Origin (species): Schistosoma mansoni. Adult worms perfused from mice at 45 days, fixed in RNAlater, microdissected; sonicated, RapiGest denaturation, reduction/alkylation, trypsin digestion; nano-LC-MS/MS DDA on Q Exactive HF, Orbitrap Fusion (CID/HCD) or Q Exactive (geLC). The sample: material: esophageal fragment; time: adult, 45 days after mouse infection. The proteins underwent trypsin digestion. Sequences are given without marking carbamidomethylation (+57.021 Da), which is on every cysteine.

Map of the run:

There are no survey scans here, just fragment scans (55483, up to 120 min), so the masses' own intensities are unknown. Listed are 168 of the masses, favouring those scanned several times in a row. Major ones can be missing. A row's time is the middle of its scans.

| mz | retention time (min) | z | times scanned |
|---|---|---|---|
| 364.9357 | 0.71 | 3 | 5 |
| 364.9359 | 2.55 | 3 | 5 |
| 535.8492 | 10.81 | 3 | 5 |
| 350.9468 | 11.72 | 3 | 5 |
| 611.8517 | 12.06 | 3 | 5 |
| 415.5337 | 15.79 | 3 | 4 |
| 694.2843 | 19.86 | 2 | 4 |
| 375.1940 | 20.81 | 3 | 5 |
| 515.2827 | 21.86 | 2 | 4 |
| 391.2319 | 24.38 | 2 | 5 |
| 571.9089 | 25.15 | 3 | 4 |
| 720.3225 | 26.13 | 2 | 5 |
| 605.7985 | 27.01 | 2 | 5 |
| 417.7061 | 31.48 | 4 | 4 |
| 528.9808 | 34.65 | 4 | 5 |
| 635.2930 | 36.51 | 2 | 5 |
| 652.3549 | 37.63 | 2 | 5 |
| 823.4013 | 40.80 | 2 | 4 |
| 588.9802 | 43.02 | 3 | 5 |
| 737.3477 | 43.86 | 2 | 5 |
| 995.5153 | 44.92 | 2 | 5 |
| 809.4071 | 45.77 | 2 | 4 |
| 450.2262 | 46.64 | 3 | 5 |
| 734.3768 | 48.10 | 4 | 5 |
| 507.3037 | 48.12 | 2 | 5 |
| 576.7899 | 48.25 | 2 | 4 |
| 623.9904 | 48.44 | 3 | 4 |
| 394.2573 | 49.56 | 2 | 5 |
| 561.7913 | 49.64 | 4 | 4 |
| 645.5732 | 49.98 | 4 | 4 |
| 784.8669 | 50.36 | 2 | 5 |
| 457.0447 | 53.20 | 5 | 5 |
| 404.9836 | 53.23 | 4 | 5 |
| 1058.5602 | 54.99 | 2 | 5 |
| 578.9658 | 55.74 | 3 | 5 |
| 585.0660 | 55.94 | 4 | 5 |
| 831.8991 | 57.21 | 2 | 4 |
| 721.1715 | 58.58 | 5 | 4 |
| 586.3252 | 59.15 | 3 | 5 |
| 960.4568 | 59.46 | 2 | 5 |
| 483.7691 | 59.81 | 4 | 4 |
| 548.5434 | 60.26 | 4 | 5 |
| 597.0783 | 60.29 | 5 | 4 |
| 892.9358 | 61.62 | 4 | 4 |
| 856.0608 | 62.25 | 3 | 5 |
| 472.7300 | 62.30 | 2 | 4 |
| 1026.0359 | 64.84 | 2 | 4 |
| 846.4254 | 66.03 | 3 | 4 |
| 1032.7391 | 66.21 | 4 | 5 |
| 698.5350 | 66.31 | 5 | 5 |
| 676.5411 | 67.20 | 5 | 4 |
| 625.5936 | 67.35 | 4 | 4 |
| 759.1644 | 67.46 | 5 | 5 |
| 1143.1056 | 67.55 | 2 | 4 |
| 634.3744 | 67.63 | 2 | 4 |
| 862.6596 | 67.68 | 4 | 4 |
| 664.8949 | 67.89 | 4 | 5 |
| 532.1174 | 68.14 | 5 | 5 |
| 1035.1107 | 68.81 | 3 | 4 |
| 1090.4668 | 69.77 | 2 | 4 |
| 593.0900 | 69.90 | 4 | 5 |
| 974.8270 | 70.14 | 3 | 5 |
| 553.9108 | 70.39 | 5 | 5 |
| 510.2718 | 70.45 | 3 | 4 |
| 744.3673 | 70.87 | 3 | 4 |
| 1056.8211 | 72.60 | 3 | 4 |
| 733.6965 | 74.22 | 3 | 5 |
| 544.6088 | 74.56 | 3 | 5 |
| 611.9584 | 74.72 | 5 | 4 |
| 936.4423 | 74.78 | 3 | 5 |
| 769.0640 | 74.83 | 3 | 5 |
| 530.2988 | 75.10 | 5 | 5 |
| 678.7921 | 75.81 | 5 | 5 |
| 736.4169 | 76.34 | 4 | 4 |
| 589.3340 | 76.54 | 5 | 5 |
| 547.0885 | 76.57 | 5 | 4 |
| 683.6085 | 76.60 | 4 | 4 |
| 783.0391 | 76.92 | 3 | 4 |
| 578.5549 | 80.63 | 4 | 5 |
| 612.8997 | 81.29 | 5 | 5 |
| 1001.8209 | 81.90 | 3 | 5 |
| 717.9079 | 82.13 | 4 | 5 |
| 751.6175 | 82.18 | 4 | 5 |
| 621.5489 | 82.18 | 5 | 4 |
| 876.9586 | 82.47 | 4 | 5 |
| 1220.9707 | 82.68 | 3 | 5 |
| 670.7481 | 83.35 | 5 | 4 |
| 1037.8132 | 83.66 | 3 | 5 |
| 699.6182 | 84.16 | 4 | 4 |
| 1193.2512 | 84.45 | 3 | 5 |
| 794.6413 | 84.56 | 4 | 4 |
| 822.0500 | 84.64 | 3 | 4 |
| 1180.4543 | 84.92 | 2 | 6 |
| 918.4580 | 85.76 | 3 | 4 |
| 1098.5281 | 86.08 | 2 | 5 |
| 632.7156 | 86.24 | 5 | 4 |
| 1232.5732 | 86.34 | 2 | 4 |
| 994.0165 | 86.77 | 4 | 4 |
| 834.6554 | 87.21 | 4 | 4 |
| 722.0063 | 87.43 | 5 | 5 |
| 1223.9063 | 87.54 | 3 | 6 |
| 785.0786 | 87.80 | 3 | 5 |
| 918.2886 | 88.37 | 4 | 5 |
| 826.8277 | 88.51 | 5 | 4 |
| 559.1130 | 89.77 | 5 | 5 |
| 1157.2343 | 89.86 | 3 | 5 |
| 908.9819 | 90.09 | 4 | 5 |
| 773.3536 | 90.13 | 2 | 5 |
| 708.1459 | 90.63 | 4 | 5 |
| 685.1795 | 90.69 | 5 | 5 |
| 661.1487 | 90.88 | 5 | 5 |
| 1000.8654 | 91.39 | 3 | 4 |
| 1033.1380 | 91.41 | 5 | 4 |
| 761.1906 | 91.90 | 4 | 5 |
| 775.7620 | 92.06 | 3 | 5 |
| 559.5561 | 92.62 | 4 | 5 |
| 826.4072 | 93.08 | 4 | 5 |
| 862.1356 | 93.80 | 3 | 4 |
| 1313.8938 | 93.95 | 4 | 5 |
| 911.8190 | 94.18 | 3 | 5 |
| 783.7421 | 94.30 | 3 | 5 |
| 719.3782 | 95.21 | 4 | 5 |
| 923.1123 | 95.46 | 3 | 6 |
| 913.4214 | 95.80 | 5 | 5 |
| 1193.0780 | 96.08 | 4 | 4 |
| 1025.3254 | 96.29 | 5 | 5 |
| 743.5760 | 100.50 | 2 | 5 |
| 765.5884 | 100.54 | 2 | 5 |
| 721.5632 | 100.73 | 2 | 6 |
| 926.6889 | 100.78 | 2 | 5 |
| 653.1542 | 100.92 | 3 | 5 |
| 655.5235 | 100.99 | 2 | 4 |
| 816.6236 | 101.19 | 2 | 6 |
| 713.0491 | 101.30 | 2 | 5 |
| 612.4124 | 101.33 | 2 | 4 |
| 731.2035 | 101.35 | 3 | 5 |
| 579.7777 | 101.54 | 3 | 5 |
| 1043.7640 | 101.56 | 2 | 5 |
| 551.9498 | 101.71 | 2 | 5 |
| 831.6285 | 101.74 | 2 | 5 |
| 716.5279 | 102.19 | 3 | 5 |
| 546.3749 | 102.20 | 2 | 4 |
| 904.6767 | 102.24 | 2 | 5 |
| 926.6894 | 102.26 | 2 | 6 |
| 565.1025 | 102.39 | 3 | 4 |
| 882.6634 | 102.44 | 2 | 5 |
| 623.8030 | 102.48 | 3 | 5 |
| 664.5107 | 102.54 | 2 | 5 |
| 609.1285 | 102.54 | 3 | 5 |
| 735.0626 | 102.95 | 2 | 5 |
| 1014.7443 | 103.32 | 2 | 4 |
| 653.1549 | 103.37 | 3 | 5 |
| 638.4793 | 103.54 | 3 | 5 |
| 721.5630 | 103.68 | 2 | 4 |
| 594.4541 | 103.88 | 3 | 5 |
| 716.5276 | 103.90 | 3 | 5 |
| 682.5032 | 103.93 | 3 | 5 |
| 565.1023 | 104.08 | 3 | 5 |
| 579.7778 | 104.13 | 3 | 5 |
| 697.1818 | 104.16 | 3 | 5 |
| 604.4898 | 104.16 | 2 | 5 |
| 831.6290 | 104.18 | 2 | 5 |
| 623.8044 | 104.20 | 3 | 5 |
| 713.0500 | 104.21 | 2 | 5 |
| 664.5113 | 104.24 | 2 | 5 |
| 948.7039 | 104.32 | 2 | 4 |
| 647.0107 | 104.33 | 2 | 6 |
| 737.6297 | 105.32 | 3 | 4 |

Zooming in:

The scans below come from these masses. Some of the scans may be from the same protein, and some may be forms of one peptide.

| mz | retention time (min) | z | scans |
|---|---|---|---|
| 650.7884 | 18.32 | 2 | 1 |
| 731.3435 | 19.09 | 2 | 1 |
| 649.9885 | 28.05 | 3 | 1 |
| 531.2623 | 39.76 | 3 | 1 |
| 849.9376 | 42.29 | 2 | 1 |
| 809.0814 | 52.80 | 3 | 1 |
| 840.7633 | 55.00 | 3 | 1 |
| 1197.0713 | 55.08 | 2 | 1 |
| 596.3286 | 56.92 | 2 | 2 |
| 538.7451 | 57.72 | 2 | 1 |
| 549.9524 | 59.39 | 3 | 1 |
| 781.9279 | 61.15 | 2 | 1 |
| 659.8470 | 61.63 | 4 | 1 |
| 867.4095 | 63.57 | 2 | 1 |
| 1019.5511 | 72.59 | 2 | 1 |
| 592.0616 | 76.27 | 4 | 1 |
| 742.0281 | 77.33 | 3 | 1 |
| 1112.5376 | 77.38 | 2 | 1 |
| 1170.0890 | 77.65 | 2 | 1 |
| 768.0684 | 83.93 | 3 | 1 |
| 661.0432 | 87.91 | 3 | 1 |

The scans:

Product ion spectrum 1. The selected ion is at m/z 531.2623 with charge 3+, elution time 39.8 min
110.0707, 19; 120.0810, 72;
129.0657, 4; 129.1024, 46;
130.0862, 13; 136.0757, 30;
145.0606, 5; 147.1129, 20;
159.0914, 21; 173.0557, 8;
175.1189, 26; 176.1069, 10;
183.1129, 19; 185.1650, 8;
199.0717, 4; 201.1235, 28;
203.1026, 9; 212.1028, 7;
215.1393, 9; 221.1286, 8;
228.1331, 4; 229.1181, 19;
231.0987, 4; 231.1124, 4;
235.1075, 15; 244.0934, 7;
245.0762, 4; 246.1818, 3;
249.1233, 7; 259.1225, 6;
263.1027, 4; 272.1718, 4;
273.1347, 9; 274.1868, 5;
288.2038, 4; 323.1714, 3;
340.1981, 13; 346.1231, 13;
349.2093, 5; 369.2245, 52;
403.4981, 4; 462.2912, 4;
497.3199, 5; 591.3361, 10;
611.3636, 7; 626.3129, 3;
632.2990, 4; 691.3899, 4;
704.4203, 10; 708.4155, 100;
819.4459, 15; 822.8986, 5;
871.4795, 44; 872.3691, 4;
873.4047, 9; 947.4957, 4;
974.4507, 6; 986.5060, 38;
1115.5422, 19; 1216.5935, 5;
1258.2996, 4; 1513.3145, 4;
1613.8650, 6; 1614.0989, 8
Marked peaks: 175.1189 -> y1 +R, 272.1718 -> y2 +P, 369.2245 -> y3 +P, 497.3199 -> y4 +K, 611.3636 -> y5 +N, 708.4155 -> y6 +P, 871.4795 -> y7 +Y, 986.5060 -> y8 +D, 1115.5422 -> y9 +E, 1216.5935 -> y10 +T, 229.1181 -> b2 +LD, 691.3899 -> y6-NH3, 201.1235 -> a2, 203.1026 -> internal TE-CO, 212.1028 -> internal PN, 221.1286 -> internal FT-CO, 231.0987 -> internal TE, 231.1124 -> internal FT-H2O, 235.1075 -> internal DF-CO, 245.0762 -> internal ED, 249.1233 -> internal FT, 263.1027 -> internal DF, 340.1981 -> internal PNK, 346.1231 -> internal TED, 120.0810 -> imm(F), 136.0757 -> imm(Y)
Sequences that fit: {"LDFTEDYPNKPPR": "99%"}
From: E2 ubiquitin-conjugating enzyme (Q2MK71)

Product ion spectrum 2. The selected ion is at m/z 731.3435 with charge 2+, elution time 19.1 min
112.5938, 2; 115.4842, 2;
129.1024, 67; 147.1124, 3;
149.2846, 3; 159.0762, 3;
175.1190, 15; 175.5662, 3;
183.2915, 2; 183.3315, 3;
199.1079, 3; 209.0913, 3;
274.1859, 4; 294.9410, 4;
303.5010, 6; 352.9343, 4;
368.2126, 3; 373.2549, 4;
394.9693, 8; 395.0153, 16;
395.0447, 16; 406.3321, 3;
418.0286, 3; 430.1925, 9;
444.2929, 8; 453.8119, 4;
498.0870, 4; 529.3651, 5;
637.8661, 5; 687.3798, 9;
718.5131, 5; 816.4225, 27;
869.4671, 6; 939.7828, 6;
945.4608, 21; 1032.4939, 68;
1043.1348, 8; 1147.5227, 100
Marked peaks: 175.1190 -> y1 +R, 274.1859 -> y2 +V, 373.2549 -> y3 +V, 444.2929 -> y4 +A, 687.3798 -> y6 +NE, 816.4225 -> y7 +E, 945.4608 -> y8 +E, 1032.4939 -> y9 +S, 1147.5227 -> y10 +D, 430.1925 -> b4, 159.0762 -> a2
Sequences that fit: {"GEKDSEENEAVVR": "99%"}
From: Serine/threonine kinase (A0A3Q0KQ72)

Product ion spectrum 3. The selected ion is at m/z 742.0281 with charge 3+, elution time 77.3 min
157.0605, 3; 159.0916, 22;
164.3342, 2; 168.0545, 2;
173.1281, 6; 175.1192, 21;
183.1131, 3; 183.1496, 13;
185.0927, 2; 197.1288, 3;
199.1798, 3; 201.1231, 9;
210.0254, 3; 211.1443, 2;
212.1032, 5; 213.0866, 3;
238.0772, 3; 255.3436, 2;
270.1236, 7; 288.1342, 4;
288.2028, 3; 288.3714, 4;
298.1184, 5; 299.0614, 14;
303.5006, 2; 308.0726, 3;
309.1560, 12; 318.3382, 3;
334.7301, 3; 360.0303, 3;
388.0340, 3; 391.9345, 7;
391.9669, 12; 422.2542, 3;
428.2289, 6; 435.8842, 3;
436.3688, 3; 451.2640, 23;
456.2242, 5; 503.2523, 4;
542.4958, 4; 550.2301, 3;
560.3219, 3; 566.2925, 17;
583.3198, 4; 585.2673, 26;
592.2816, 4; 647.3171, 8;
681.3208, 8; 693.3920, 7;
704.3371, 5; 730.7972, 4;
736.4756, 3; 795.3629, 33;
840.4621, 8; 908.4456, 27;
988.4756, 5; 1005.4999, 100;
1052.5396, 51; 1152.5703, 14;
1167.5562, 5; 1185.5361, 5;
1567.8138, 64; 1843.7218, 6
Marked peaks: 175.1192 -> y1 +R, 288.2028 -> y2 +L, 451.2640 -> y3 +Y, 566.2925 -> y4 +D, 681.3208 -> y5 +D, 795.3629 -> y6 +N, 908.4456 -> y7 +L, 1005.4999 -> y8 +P, 503.2523 -> y8++, 1152.5703 -> y9 +F, 201.1231 -> b2 +VT, 988.4756 -> y8-NH3, 183.1131 -> b2-H2O, 173.1281 -> a2, 183.1496 -> internal PL-CO, 211.1443 -> internal PL, 212.1032 -> internal PN, 270.1236 -> internal TW-H2O, 288.1342 -> internal TW, 309.1560 -> internal PPN, 456.2242 -> internal PPNF, 585.2673 -> internal PPNFE, 159.0916 -> imm(W)
Sequences that fit: {"VTWTPPNFEFPLNDDYLR": "99%"}
From: Serine/threonine kinase (A0A3Q0KQ72)

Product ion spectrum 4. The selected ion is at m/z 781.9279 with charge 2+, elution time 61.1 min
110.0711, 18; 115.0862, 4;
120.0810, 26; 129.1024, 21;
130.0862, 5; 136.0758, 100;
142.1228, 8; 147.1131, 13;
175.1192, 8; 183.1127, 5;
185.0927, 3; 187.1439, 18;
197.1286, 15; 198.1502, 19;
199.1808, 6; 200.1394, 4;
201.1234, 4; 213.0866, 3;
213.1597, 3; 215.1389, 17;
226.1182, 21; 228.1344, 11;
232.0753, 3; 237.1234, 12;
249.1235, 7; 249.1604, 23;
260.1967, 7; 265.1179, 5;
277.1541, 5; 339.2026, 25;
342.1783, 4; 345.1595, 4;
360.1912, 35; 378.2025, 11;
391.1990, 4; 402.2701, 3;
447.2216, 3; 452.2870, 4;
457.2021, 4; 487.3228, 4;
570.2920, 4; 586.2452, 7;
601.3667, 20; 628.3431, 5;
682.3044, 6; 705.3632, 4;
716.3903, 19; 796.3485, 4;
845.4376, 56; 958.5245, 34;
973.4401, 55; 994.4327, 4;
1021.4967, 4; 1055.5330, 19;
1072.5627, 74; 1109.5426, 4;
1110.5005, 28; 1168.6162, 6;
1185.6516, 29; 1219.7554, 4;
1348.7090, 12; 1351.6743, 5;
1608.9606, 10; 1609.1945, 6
Marked peaks: 147.1131 -> y1 +K, 260.1967 -> y2 +L, 487.3228 -> y4 +NL, 601.3667 -> y5 +N, 716.3903 -> y6 +D, 845.4376 -> y7 +E, 958.5245 -> y8 +L, 1072.5627 -> y9 +N, 1185.6516 -> y10 +L, 1348.7090 -> y11 +Y, 215.1389 -> b2 +IT, 378.2025 -> b3 +Y, 129.1024 -> y1-H2O, 130.0862 -> y1-NH3, 1055.5330 -> y9-NH3, 1168.6162 -> y10-NH3, 197.1286 -> b2-H2O, 360.1912 -> b3-H2O, 187.1439 -> a2, 200.1394 -> internal LN-CO, 228.1344 -> internal LN, 237.1234 -> internal TY-CO, 249.1604 -> internal YL-CO, 265.1179 -> internal TY, 277.1541 -> internal YL, 342.1783 -> internal NNL, 391.1990 -> internal YLN, 457.2021 -> internal DNNL, 136.0758 -> imm(Y)
Sequences that fit: {"ITYLNLEDNNLLK": "99%"}
From: Serine/threonine kinase (A0A3Q0KQ72)

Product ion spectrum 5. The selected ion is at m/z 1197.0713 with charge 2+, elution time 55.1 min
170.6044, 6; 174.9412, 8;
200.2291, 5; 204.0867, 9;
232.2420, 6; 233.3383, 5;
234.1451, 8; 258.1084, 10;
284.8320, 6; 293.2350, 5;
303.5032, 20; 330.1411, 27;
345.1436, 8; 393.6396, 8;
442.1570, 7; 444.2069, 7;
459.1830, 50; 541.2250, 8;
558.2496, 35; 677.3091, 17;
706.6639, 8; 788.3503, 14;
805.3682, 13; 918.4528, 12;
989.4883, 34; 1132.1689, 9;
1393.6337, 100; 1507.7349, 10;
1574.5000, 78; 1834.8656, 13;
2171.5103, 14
Marked peaks: 234.1451 -> y2 +SK, 677.3091 -> y6, 805.3682 -> y7 +Q, 918.4528 -> y8 +L, 989.4883 -> y9 +A, 1393.6337 -> y13, 330.1411 -> b3 +NSQ, 459.1830 -> b4 +E, 558.2496 -> b5 +V, 442.1570 -> b4-NH3, 541.2250 -> b5-NH3, 258.1084 -> internal QE, 444.2069 -> internal SQEV
Sequences that fit: {"NSQEVLDTISTTDALQNEAESK": "90%"}
From: Serine/threonine kinase (A0A3Q0KQ72)

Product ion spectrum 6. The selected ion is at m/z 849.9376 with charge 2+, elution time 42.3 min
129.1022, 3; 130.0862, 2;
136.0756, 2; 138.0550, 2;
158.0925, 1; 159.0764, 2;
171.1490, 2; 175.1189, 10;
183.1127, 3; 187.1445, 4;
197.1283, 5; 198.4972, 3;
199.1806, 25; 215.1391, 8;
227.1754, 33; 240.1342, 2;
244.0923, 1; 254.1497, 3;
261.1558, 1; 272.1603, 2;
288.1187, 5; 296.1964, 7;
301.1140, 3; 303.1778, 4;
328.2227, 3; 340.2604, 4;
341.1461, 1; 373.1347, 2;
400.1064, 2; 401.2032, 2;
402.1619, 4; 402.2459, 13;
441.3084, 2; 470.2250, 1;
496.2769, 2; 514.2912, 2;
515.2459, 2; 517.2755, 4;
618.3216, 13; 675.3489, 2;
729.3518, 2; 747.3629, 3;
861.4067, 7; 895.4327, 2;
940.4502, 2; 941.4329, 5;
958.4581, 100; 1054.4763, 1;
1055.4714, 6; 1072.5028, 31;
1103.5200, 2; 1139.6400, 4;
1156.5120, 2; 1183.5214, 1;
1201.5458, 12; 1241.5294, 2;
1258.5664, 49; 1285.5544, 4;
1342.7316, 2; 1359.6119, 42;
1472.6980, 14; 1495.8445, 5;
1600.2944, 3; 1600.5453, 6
Marked peaks: 175.1189 -> y1 +R, 303.1778 -> y2 +Q, 402.2459 -> y3 +V, 517.2755 -> y4 +D, 618.3216 -> y5 +T, 747.3629 -> y6 +E, 861.4067 -> y7 +N, 958.4581 -> y8 +P, 1072.5028 -> y9 +N, 1201.5458 -> y10 +E, 1258.5664 -> y11 +G, 1359.6119 -> y12 +T, 1472.6980 -> y13 +L, 227.1754 -> b2 +LL, 340.2604 -> b3 +L, 441.3084 -> b4 +T, 158.0925 -> y1-NH3, 729.3518 -> y6-H2O, 940.4502 -> y8-H2O, 941.4329 -> y8-NH3, 1055.4714 -> y9-NH3, 1241.5294 -> y11-NH3, 199.1806 -> a2, 159.0764 -> internal TG, 187.1445 -> internal LT-CO, 197.1283 -> internal LT-H2O, 215.1391 -> internal LT, 244.0923 -> internal EN, 254.1497 -> internal LTG-H2O, 272.1603 -> internal LTG, 288.1187 -> internal TGE, 301.1140 -> internal GEN, 328.2227 -> internal LLT, 341.1461 -> internal ENP, 401.2032 -> internal LTGE, 402.1619 -> internal TGEN
Sequences that fit: {"LLLTGENPNETDVQR": "99%"}
From: Serine/threonine kinase (A0A3Q0KQ72)

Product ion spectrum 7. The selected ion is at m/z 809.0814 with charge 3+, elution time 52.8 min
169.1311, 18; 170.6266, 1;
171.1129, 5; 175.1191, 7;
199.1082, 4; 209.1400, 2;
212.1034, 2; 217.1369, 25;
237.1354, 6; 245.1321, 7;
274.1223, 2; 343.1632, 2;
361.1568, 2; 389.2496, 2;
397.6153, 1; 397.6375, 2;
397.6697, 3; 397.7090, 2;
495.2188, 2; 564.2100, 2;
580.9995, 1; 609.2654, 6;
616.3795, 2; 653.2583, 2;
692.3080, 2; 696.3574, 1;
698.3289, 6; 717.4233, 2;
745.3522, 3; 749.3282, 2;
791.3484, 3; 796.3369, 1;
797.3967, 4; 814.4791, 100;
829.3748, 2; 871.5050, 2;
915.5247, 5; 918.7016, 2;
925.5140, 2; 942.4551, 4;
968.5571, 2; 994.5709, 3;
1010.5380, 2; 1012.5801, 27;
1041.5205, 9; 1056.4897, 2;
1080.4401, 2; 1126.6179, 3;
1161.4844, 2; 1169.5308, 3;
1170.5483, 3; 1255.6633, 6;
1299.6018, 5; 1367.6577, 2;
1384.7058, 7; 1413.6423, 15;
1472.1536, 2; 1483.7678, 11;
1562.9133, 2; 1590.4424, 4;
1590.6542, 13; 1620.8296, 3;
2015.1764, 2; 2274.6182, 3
Marked peaks: 175.1191 -> y1 +R, 389.2496 -> y3 +TL, 616.3795 -> y5 +NI, 717.4233 -> y6 +T, 814.4791 -> y7 +P, 915.5247 -> y8 +T, 1012.5801 -> y9 +P, 1126.6179 -> y10 +N, 1255.6633 -> y11 +E, 1384.7058 -> y12 +E, 1483.7678 -> y13 +V, 1620.8296 -> y14 +H, 245.1321 -> b2 +IM, 942.4551 -> b8, 1041.5205 -> b9 +V, 1170.5483 -> b10 +E, 1299.6018 -> b11 +E, 1413.6423 -> b12 +N, 994.5709 -> y9-H2O, 1367.6577 -> y12-NH3, 698.3289 -> b12-H2O++, 217.1369 -> a2, 171.1129 -> internal PT-CO, 199.1082 -> internal PT, 209.1400 -> internal VH-CO, 212.1034 -> internal NP, 237.1354 -> internal VH, 274.1223 -> internal CL, 495.2188 -> internal HVEE
Sequences that fit: {"IMTSCLVHVEENPTPTNITLR": "99%"}
From: Serine/threonine kinase (A0A3Q0KQ72)

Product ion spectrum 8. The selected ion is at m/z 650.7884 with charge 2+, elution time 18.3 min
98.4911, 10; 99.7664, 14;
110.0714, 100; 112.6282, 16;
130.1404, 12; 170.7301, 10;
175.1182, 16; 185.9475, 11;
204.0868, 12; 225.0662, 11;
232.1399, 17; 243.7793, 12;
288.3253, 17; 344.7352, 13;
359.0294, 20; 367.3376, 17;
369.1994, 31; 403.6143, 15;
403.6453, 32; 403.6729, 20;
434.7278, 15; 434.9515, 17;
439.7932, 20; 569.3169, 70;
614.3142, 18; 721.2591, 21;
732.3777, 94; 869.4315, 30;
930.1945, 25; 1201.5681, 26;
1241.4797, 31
Marked peaks: 175.1182 -> y1 +R, 232.1399 -> y2 +G, 369.1994 -> y3 +H, 569.3169 -> y5 +SL, 732.3777 -> y6 +Y, 869.4315 -> y7 +H, 110.0714 -> imm(H)
Sequences that fit: {"NSDDHYSLHGR": "99%"}
From: Serine/threonine kinase (A0A3Q0KQ72)

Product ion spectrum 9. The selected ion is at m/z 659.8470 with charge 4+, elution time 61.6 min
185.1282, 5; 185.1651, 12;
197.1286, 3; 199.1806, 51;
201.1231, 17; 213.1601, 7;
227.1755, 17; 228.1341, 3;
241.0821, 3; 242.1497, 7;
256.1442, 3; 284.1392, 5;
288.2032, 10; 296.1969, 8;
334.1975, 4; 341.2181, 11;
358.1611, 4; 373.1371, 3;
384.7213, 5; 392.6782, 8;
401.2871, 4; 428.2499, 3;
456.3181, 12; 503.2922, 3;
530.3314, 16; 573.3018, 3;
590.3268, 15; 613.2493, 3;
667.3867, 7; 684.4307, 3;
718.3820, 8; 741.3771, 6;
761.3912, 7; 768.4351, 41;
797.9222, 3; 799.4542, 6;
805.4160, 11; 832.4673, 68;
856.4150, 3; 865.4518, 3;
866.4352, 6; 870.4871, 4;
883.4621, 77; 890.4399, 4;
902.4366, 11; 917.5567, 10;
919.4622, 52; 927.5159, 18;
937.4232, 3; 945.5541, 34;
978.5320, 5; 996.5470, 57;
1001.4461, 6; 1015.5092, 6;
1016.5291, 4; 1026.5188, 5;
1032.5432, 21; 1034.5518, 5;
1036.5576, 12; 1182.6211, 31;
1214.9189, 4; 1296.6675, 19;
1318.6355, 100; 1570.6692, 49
Marked peaks: 288.2032 -> y2 +LR, 401.2871 -> y3 +I, 530.3314 -> y4 +E, 667.3867 -> y5 +H, 334.1975 -> y5++, 768.4351 -> y6 +T, 384.7213 -> y6++, 883.4621 -> y7 +D, 996.5470 -> y8 +L, 1182.6211 -> y9 +W, 1296.6675 -> y10 +N, 227.1755 -> b2 +IL, 927.5159 -> b8, 865.4518 -> y7-H2O, 866.4352 -> y7-NH3, 978.5320 -> y8-H2O, 296.1969 -> b3-H2O, 199.1806 -> a2, 373.1371 -> internal QED
Sequences that fit: {"ILSLQEDKEGNLNWLDTHEILR": "99%"}
From: Serine/threonine kinase (A0A3Q0KQ72)
Likely interfering peptide: WKFECSVLGADVEPIVK, charge 3, m/z 659.68; its peaks: 456.3181 -> y4, 684.4307 -> y6, 799.4542 -> y7, 870.4871 -> y8, 937.4232 -> b7

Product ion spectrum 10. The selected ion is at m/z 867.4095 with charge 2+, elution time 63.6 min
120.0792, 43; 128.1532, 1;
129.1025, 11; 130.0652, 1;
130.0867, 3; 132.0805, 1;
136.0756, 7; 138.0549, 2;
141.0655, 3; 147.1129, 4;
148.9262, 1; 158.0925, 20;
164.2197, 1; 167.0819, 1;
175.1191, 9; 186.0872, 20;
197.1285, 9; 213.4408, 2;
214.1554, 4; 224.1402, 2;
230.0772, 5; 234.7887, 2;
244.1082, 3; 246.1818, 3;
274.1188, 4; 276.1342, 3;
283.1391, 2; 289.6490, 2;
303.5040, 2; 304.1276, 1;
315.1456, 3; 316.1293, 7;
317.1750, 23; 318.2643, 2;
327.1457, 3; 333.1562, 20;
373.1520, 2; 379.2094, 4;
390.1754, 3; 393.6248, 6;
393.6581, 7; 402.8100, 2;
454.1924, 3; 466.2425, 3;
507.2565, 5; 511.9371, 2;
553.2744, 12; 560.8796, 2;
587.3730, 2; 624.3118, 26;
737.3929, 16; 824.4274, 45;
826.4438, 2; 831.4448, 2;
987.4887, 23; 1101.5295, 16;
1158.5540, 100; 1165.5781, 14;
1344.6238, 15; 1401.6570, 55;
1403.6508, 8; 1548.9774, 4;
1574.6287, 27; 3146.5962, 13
Marked peaks: 175.1191 -> y1 +R, 379.2094 -> y3 +GF, 466.2425 -> y4 +S, 553.2744 -> y5 +S, 624.3118 -> y6 +A, 737.3929 -> y7 +I, 824.4274 -> y8 +S, 987.4887 -> y9 +Y, 1101.5295 -> y10 +N, 1158.5540 -> y11 +G, 1344.6238 -> y12 +W, 1401.6570 -> y13 +G, 186.0872 -> b2 +NA, 333.1562 -> b3 +F, 390.1754 -> b4 +G, 315.1456 -> b3-H2O, 316.1293 -> b3-NH3, 373.1520 -> b4-NH3, 158.0925 -> a2, 244.1082 -> internal GW, 276.1342 -> internal AFG, 120.0792 -> imm(F), 136.0756 -> imm(Y)
Sequences that fit: {"NAFGWGNYSIASSGFR": "99%"}
From: Serine/threonine kinase (A0A3Q0KQ72)

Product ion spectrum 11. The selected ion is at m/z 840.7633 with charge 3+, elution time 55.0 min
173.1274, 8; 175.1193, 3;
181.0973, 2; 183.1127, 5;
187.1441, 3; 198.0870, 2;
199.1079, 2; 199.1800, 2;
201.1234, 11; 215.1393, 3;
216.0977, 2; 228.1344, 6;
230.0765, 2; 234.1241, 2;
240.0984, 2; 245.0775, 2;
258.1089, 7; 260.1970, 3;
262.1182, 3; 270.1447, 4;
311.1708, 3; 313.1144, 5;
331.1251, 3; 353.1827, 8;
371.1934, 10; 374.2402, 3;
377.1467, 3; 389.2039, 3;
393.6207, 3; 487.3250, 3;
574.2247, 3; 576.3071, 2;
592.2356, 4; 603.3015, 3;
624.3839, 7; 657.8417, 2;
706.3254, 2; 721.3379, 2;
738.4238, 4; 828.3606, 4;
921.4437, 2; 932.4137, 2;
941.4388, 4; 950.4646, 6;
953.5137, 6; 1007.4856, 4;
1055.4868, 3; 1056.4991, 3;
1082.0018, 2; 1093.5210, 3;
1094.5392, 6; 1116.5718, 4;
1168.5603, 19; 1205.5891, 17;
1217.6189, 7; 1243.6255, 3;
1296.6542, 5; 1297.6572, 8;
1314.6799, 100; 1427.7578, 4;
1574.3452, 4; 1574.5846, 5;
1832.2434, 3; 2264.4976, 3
Marked peaks: 260.1970 -> y2 +IK, 374.2402 -> y3 +N, 487.3250 -> y4 +L, 624.3839 -> y5 +H, 738.4238 -> y6 +N, 953.5137 -> y8 +SQ, 1116.5718 -> y9 +Y, 1217.6189 -> y10 +T, 1314.6799 -> y11 +P, 657.8417 -> y11++, 1427.7578 -> y12 +I, 201.1234 -> b2 +LS, 389.2039 -> b4 +ST, 1093.5210 -> b10, 1296.6542 -> y11-H2O, 1297.6572 -> y11-NH3, 183.1127 -> b2-H2O, 270.1447 -> b3-H2O, 371.1934 -> b4-H2O, 173.1274 -> a2, 181.0973 -> internal PT-H2O, 187.1441 -> internal TI-CO, 198.0870 -> internal NT-H2O, 199.1079 -> internal PT, 215.1393 -> internal TI, 216.0977 -> internal NT, 228.1344 -> internal IN, 230.0765 -> internal DN, 234.1241 -> internal NF-CO, 262.1182 -> internal NF, 313.1144 -> internal DNT-H2O, 331.1251 -> internal DNT, 377.1467 -> internal NFD
Sequences that fit: {"LSSTINFDNTIPTYSQNHLNIK": "99%"}
From: Serine/threonine kinase (A0A3Q0KQ72)

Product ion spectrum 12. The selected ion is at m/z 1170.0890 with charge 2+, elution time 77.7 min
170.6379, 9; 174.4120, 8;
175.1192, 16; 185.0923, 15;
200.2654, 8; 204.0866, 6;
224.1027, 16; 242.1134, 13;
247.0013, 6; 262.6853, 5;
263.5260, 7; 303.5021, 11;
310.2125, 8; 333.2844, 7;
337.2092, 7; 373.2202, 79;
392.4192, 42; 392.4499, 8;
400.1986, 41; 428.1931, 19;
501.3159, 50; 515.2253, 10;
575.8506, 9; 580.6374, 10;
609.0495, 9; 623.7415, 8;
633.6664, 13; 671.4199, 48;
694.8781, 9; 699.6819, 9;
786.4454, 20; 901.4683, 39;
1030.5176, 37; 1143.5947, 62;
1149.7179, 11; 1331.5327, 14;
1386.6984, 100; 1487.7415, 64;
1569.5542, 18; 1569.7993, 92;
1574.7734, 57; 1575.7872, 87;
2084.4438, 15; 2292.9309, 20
Marked peaks: 175.1192 -> y1 +R, 373.2202 -> y3 +PT, 501.3159 -> y4 +K, 671.4199 -> y6 +AV, 786.4454 -> y7 +D, 901.4683 -> y8 +D, 1030.5176 -> y9 +E, 1143.5947 -> y10 +L, 1386.6984 -> y12 +GW, 1487.7415 -> y13 +T, 1574.7734 -> y14 +S, 310.2125 -> a3, 185.0923 -> internal PS, 224.1027 -> internal PSG-H2O, 242.1134 -> internal PSG, 428.1931 -> internal PSGW, 515.2253 -> internal PSGWS, 1575.7872 -> y14 isotope
Sequences that fit: {"(-17.03)-QLLPSGWSTGWLEDDAVKPTR": "99%"}
From: Serine/threonine kinase (A0A3Q0KQ72)

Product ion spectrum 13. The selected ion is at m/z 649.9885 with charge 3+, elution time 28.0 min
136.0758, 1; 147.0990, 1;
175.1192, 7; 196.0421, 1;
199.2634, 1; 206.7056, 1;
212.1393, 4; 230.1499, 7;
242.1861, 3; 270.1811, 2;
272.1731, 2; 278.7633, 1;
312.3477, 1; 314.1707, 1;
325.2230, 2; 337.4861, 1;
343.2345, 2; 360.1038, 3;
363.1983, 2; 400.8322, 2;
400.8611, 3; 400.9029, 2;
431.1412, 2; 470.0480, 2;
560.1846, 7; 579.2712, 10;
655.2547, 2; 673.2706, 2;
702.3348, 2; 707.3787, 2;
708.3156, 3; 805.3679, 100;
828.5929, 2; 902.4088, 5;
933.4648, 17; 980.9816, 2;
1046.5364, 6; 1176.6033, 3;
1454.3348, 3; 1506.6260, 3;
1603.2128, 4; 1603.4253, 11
Marked peaks: 175.1192 -> y1 +R, 363.1983 -> y3 +TS, 579.2712 -> y5 +SE, 708.3156 -> y6 +E, 805.3679 -> y7 +P, 933.4648 -> y8 +K, 1046.5364 -> y9 +L, 230.1499 -> b2 +TK, 343.2345 -> b3 +L, 702.3348 -> b6 +DED, 902.4088 -> b8 +AE, 212.1393 -> b2-H2O, 325.2230 -> b3-H2O, 242.1861 -> internal KL, 314.1707 -> internal AEL, 360.1038 -> internal DED, 431.1412 -> internal DEDA
Sequences that fit: {"TKLDEDAELKPESETSR": "99%"}
From: Serine/threonine kinase (A0A3Q0KQ72)

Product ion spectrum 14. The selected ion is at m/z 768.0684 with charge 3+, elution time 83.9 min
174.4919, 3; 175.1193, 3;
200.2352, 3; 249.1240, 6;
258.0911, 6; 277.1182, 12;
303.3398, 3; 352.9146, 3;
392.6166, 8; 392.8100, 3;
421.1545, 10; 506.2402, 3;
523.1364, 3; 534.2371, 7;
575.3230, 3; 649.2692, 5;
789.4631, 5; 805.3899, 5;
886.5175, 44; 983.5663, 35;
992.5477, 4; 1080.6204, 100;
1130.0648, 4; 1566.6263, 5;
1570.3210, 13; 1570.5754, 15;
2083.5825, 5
Marked peaks: 175.1193 -> y1 +R, 789.4631 -> y6, 886.5175 -> y7 +P, 983.5663 -> y8 +P, 1080.6204 -> y9 +P, 277.1182 -> b2 +FE, 249.1240 -> a2, 258.0911 -> internal PC, 421.1545 -> internal PCY, 534.2371 -> internal LPCY, 649.2692 -> internal PCYID
Sequences that fit: {"FELPCYIDALPPPTIIWTR": "90%"}
From: Serine/threonine kinase (A0A3Q0KQ72)

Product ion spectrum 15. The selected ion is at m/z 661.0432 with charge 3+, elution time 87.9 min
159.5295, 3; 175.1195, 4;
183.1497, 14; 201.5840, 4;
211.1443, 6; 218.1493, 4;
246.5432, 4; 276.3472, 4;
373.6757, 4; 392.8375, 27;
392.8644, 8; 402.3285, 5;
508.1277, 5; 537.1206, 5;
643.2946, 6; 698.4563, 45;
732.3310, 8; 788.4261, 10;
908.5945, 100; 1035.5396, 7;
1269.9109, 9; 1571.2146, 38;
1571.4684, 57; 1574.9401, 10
Marked peaks: 175.1195 -> y1 +R, 698.4563 -> y6, 908.5945 -> y8 +PI, 732.3310 -> b7, 1574.9401 -> y14-H2O, 183.1497 -> internal PI-CO, 211.1443 -> internal PI
Sequences that fit: {"MADAPVFLEVPIPLLTVR": "60%"}
From: Serine/threonine kinase (A0A3Q0KQ72), if the peptide is right

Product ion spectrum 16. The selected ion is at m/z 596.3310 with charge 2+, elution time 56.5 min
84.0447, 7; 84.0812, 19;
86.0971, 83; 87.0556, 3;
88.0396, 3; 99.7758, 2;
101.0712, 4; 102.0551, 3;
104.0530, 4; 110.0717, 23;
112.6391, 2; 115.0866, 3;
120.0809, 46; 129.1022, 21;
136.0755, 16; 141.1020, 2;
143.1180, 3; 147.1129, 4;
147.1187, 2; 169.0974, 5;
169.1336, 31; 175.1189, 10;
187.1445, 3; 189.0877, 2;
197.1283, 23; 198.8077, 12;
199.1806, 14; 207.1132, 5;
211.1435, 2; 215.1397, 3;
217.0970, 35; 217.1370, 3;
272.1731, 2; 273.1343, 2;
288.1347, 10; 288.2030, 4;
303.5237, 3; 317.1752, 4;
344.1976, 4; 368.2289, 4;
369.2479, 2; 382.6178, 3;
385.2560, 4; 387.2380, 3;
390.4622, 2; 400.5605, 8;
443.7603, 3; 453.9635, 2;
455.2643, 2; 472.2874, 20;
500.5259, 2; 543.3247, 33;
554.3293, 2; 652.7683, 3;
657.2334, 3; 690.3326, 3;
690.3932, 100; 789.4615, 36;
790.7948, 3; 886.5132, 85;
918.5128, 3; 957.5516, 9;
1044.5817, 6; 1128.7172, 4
Marked peaks: 175.1189 -> y1 +R, 288.2030 -> y2 +L, 385.2560 -> y3 +P, 472.2874 -> y4 +S, 543.3247 -> y5 +A, 690.3932 -> y6 +F, 789.4615 -> y7 +V, 886.5132 -> y8 +P, 443.7603 -> y8++, 957.5516 -> y9 +A, 1044.5817 -> y10 +S, 368.2289 -> y3-NH3, 455.2643 -> y4-NH3, 217.0970 -> b2-H2O, 288.1347 -> b3-H2O, 207.1132 -> a2, 141.1020 -> internal AP-CO, 169.0974 -> internal AP, 169.1336 -> internal PV-CO, 197.1283 -> internal PV, 211.1435 -> internal PL, 344.1976 -> internal PVF, 86.0971 -> imm(L/I), 120.0809 -> imm(F)
Sequences that fit: {"FSAPVFASPLR": "99%"}
From: Serine/threonine kinase (A0A3Q0KQ72)

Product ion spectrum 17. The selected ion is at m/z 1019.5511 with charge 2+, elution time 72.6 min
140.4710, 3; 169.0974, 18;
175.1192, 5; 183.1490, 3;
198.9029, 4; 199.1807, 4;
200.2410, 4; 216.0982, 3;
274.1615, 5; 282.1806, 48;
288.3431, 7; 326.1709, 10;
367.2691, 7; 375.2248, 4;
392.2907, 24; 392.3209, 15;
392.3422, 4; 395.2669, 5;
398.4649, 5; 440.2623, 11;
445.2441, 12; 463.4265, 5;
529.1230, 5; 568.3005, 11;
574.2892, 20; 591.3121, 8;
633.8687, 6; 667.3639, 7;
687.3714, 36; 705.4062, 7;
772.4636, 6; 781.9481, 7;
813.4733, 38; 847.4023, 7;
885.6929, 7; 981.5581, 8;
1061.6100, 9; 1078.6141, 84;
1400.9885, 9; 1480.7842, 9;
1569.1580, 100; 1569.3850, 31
Marked peaks: 375.2248 -> y3 +EVK, 813.4733 -> y7, 981.5581 -> y9 +PA, 1078.6141 -> y10 +P, 1480.7842 -> y13 +EIC, 282.1806 -> b3 +IPA, 395.2669 -> b4 +L, 687.3714 -> b6 +YE, 667.3639 -> y12-H2O++, 183.1490 -> a2, 367.2691 -> a4, 326.1709 -> internal PLD, 445.2441 -> internal PALY, 568.3005 -> internal PLDIE, 574.2892 -> internal PALYE, 591.3121 -> internal PPAPLD
Sequences that fit: {"IPALYEICPPAPLDIEVK": "90%"}
From: Serine/threonine kinase (A0A3Q0KQ72)

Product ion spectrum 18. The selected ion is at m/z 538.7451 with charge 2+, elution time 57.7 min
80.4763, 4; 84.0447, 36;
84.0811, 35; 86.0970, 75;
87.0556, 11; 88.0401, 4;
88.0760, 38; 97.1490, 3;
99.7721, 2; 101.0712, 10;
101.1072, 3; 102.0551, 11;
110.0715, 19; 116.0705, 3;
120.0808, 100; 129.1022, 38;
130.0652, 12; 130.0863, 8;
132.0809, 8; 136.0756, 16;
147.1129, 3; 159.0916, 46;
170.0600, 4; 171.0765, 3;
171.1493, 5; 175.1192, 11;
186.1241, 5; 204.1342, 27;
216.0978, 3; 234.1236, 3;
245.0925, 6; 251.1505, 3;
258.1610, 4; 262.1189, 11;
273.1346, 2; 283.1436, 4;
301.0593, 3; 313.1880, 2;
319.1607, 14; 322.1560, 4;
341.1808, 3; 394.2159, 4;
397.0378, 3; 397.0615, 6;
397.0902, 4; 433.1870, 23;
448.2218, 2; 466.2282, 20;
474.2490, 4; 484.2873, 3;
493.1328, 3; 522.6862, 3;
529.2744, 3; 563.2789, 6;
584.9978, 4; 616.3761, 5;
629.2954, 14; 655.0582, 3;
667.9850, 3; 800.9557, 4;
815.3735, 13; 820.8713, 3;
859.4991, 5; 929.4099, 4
Marked peaks: 147.1129 -> y1 +K, 204.1342 -> y2 +G, 319.1607 -> y3 +D, 466.2282 -> y4 +F, 629.2954 -> y5 +Y, 815.3735 -> y6 +W, 929.4099 -> y7 +N, 262.1189 -> b2 +FN, 129.1022 -> y1-H2O, 130.0863 -> y1-NH3, 186.1241 -> y2-H2O, 448.2218 -> y4-H2O, 245.0925 -> b2-NH3, 234.1236 -> a2, 84.0811 -> imm(K-NH3), 87.0556 -> imm(N), 88.0401 -> imm(D), 101.1072 -> imm(K), 120.0808 -> imm(F), 136.0756 -> imm(Y), 159.0916 -> imm(W)
Sequences that fit: {"FNWYFDGK": "99%"}
From: Serine/threonine kinase (A0A3Q0KQ72)

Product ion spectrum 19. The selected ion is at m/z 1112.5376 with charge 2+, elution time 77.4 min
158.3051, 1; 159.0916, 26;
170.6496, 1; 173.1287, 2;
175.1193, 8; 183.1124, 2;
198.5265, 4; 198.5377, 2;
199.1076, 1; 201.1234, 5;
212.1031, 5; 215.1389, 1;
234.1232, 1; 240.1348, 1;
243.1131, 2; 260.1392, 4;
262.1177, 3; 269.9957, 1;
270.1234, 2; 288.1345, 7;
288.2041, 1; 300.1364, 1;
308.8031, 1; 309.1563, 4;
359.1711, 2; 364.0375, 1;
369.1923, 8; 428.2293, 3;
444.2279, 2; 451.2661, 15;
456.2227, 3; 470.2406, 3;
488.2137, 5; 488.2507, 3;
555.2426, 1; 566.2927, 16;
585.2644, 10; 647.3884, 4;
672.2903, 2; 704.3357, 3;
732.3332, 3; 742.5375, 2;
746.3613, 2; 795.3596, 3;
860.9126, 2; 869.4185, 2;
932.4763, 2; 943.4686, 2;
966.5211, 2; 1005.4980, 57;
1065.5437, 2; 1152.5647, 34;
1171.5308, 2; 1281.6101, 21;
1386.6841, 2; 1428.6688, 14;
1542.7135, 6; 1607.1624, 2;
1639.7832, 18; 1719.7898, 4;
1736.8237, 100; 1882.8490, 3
The same neutral mass as scan 3, in a different charge state and at about the same time. Shared peaks include that scan's b2, y1, y2, y3, y4, y6, y8 and y9.
Marked peaks: 175.1193 -> y1 +R, 288.2041 -> y2 +L, 451.2661 -> y3 +Y, 566.2927 -> y4 +D, 795.3596 -> y6 +ND, 1005.4980 -> y8 +PL, 1152.5647 -> y9 +F, 1281.6101 -> y10 +E, 1428.6688 -> y11 +F, 1542.7135 -> y12 +N, 1639.7832 -> y13 +P, 1736.8237 -> y14 +P, 201.1234 -> b2 +VT, 488.2507 -> b4 +WT, 943.4686 -> b8, 1719.7898 -> y14-NH3, 183.1124 -> b2-H2O, 369.1923 -> b3-H2O, 470.2406 -> b4-H2O, 173.1287 -> a2, 199.1076 -> internal TP, 212.1031 -> internal PN, 234.1232 -> internal NF-CO, 260.1392 -> internal TW-CO, 262.1177 -> internal NF, 270.1234 -> internal TW-H2O, 288.1345 -> internal TW, 309.1563 -> internal PPN, 359.1711 -> internal PNF, 456.2227 -> internal PPNF, 488.2137 -> internal PNFE, 555.2426 -> internal PLNDD, 585.2644 -> internal PPNFE, 732.3332 -> internal PPNFEF, 159.0916 -> imm(W)
Sequences that fit: {"VTWTPPNFEFPLNDDYLR": "99%"}
From: Serine/threonine kinase (A0A3Q0KQ72)

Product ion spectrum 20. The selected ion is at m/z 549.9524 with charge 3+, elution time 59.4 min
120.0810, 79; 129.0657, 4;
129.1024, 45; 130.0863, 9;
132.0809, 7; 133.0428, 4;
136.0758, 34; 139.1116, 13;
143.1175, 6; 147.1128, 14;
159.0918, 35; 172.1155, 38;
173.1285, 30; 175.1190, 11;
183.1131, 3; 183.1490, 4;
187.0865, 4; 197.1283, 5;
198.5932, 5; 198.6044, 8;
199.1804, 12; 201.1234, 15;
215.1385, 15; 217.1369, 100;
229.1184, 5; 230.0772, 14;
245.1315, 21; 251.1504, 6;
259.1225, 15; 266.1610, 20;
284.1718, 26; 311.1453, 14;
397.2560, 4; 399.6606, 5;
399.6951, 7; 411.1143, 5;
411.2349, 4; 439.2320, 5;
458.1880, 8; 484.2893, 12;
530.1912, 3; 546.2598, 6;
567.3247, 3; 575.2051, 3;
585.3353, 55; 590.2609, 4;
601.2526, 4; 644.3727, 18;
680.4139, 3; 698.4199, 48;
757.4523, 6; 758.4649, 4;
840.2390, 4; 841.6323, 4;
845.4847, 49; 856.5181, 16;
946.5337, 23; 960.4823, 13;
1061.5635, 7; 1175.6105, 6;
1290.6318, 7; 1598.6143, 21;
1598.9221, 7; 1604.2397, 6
Marked peaks: 147.1128 -> y1 +K, 284.1718 -> y2 +H, 397.2560 -> y3 +L, 484.2893 -> y4 +S, 585.3353 -> y5 +T, 698.4199 -> y6 +L, 845.4847 -> y7 +F, 946.5337 -> y8 +T, 1061.5635 -> y9 +D, 1175.6105 -> y10 +N, 1290.6318 -> y11 +D, 245.1315 -> b2 +ML, 129.1024 -> y1-H2O, 130.0863 -> y1-NH3, 266.1610 -> y2-H2O, 567.3247 -> y5-H2O, 680.4139 -> y6-H2O, 217.1369 -> a2, 173.1285 -> internal SL-CO, 183.1131 -> internal SL-H2O, 197.1283 -> internal LT-H2O, 201.1234 -> internal SL, 215.1385 -> internal LT, 229.1184 -> internal LD, 230.0772 -> internal DN, 251.1504 -> internal LH, 439.2320 -> internal TSLH, 458.1880 -> internal LDND, 120.0810 -> imm(F)
Sequences that fit: {"MLLDNDTFLTSLHK": "99%"}
From: Signal recognition particle 14 kDa protein (A0A5K4F065)

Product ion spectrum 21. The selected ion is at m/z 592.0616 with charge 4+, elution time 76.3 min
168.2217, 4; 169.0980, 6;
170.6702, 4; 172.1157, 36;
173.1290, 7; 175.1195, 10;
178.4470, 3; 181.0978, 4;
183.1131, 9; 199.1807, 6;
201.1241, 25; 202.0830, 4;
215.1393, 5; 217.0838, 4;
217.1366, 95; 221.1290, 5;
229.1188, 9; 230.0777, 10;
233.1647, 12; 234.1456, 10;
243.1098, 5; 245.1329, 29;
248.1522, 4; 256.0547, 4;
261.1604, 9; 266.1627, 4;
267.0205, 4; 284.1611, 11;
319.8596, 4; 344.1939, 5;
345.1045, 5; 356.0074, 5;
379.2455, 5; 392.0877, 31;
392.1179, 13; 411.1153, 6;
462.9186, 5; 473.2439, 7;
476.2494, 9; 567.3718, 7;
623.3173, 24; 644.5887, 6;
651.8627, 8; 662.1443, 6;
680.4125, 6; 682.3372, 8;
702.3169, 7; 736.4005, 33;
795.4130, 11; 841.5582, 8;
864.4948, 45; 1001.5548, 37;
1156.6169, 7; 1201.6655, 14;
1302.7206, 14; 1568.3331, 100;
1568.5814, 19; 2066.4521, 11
Relative to scan 20, the neutral mass is about 717.38 Da heavier. Shared peaks include that scan's b2. Moved by the same mass: that scan's y1 to 864.4948 (y7 here), y2 to 1001.5548 (y8 here), y4 to 1201.6655 (y10 here), y5 to 1302.7206 (y11 here).
Marked peaks: 234.1456 -> y2 +SK, 476.2494 -> y4 +NQ, 623.3173 -> y5 +F, 736.4005 -> y6 +L, 864.4948 -> y7 +K, 1001.5548 -> y8 +H, 1201.6655 -> y10 +SL, 1302.7206 -> y11 +T, 651.8627 -> y11++, 245.1329 -> b2 +ML, 473.2439 -> b4 +LD, 702.3169 -> b6 +ND, 344.1939 -> y3-H2O, 217.1366 -> a2, 173.1290 -> internal SL-CO, 183.1131 -> internal SL-H2O, 201.1241 -> internal SL, 202.0830 -> internal DN-CO, 215.1393 -> internal LT, 217.0838 -> internal DT, 229.1188 -> internal LD, 230.0777 -> internal DN, 233.1647 -> internal FL-CO, 243.1098 -> internal NQ, 261.1604 -> internal FL, 266.1627 -> internal HK, 345.1045 -> internal DND, 379.2455 -> internal LHK
Sequences that fit: {"MLLDNDTFLTSLHKLFNQSK": "99%"}
From: Signal recognition particle 14 kDa protein (A0A5K4F065)

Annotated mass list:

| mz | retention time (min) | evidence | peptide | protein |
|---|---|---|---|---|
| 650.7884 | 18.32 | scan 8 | NSDDHYSLHGR | Serine/threonine kinase (A0A3Q0KQ72) |
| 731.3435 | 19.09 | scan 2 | GEKDSEENEAVVR | Serine/threonine kinase (A0A3Q0KQ72) |
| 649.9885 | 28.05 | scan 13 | TKLDEDAELKPESETSR | Serine/threonine kinase (A0A3Q0KQ72) |
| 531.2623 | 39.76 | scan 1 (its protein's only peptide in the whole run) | LDFTEDYPNKPPR | E2 ubiquitin-conjugating enzyme (Q2MK71) (rests on one peptide) |
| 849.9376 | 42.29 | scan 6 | LLLTGENPNETDVQR | Serine/threonine kinase (A0A3Q0KQ72) |
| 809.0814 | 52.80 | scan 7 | IMTSCLVHVEENPTPTNITLR | Serine/threonine kinase (A0A3Q0KQ72) |
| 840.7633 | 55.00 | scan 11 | LSSTINFDNTIPTYSQNHLNIK | Serine/threonine kinase (A0A3Q0KQ72) |
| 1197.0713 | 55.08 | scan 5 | NSQEVLDTISTTDALQNEAESK | Serine/threonine kinase (A0A3Q0KQ72) |
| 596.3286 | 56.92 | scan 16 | FSAPVFASPLR | Serine/threonine kinase (A0A3Q0KQ72) |
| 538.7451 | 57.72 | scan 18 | FNWYFDGK | Serine/threonine kinase (A0A3Q0KQ72) |
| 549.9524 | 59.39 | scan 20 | MLLDNDTFLTSLHK | Signal recognition particle 14 kDa protein (A0A5K4F065) |
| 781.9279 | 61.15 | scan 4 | ITYLNLEDNNLLK | Serine/threonine kinase (A0A3Q0KQ72) |
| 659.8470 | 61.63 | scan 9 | ILSLQEDKEGNLNWLDTHEILR | Serine/threonine kinase (A0A3Q0KQ72) |
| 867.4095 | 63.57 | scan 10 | NAFGWGNYSIASSGFR | Serine/threonine kinase (A0A3Q0KQ72) |
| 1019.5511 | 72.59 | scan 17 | IPALYEICPPAPLDIEVK | Serine/threonine kinase (A0A3Q0KQ72) |
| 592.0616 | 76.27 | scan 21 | MLLDNDTFLTSLHKLFNQSK | Signal recognition particle 14 kDa protein (A0A5K4F065) |
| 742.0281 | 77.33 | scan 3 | VTWTPPNFEFPLNDDYLR | Serine/threonine kinase (A0A3Q0KQ72) |
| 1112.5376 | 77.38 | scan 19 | VTWTPPNFEFPLNDDYLR | Serine/threonine kinase (A0A3Q0KQ72) |
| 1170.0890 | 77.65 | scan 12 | (-17.03)-QLLPSGWSTGWLEDDAVKPTR | Serine/threonine kinase (A0A3Q0KQ72) |
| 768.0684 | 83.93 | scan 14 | FELPCYIDALPPPTIIWTR | Serine/threonine kinase (A0A3Q0KQ72) |
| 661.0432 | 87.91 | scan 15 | MADAPVFLEVPIPLLTVR (uncertain) | Serine/threonine kinase (A0A3Q0KQ72), if the peptide is right |

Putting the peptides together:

- Scans 2, 3, 4, 5, 6, 7, 8, 9, 10, 11, 12, 13, 14, 16, 17, 18 and 19: 16 peptides of Serine/threonine kinase (A0A3Q0KQ72). These scans cover residues 97-113, 152-164, 434-455, 1255-1265, 1317-1356, 1371-1388, 1891-1898, 1982-2000, 2062-2082, 2578-2588, 2785-2800, 2925-2937, 2978-2998, 3113-3127 and 3151-3172 of its 3252 residues. Scan 15 may belong here too.
- Scans 20 and 21: 2 peptides of Signal recognition particle 14 kDa protein (A0A5K4F065). These scans cover residues 1-20 of its 119 residues.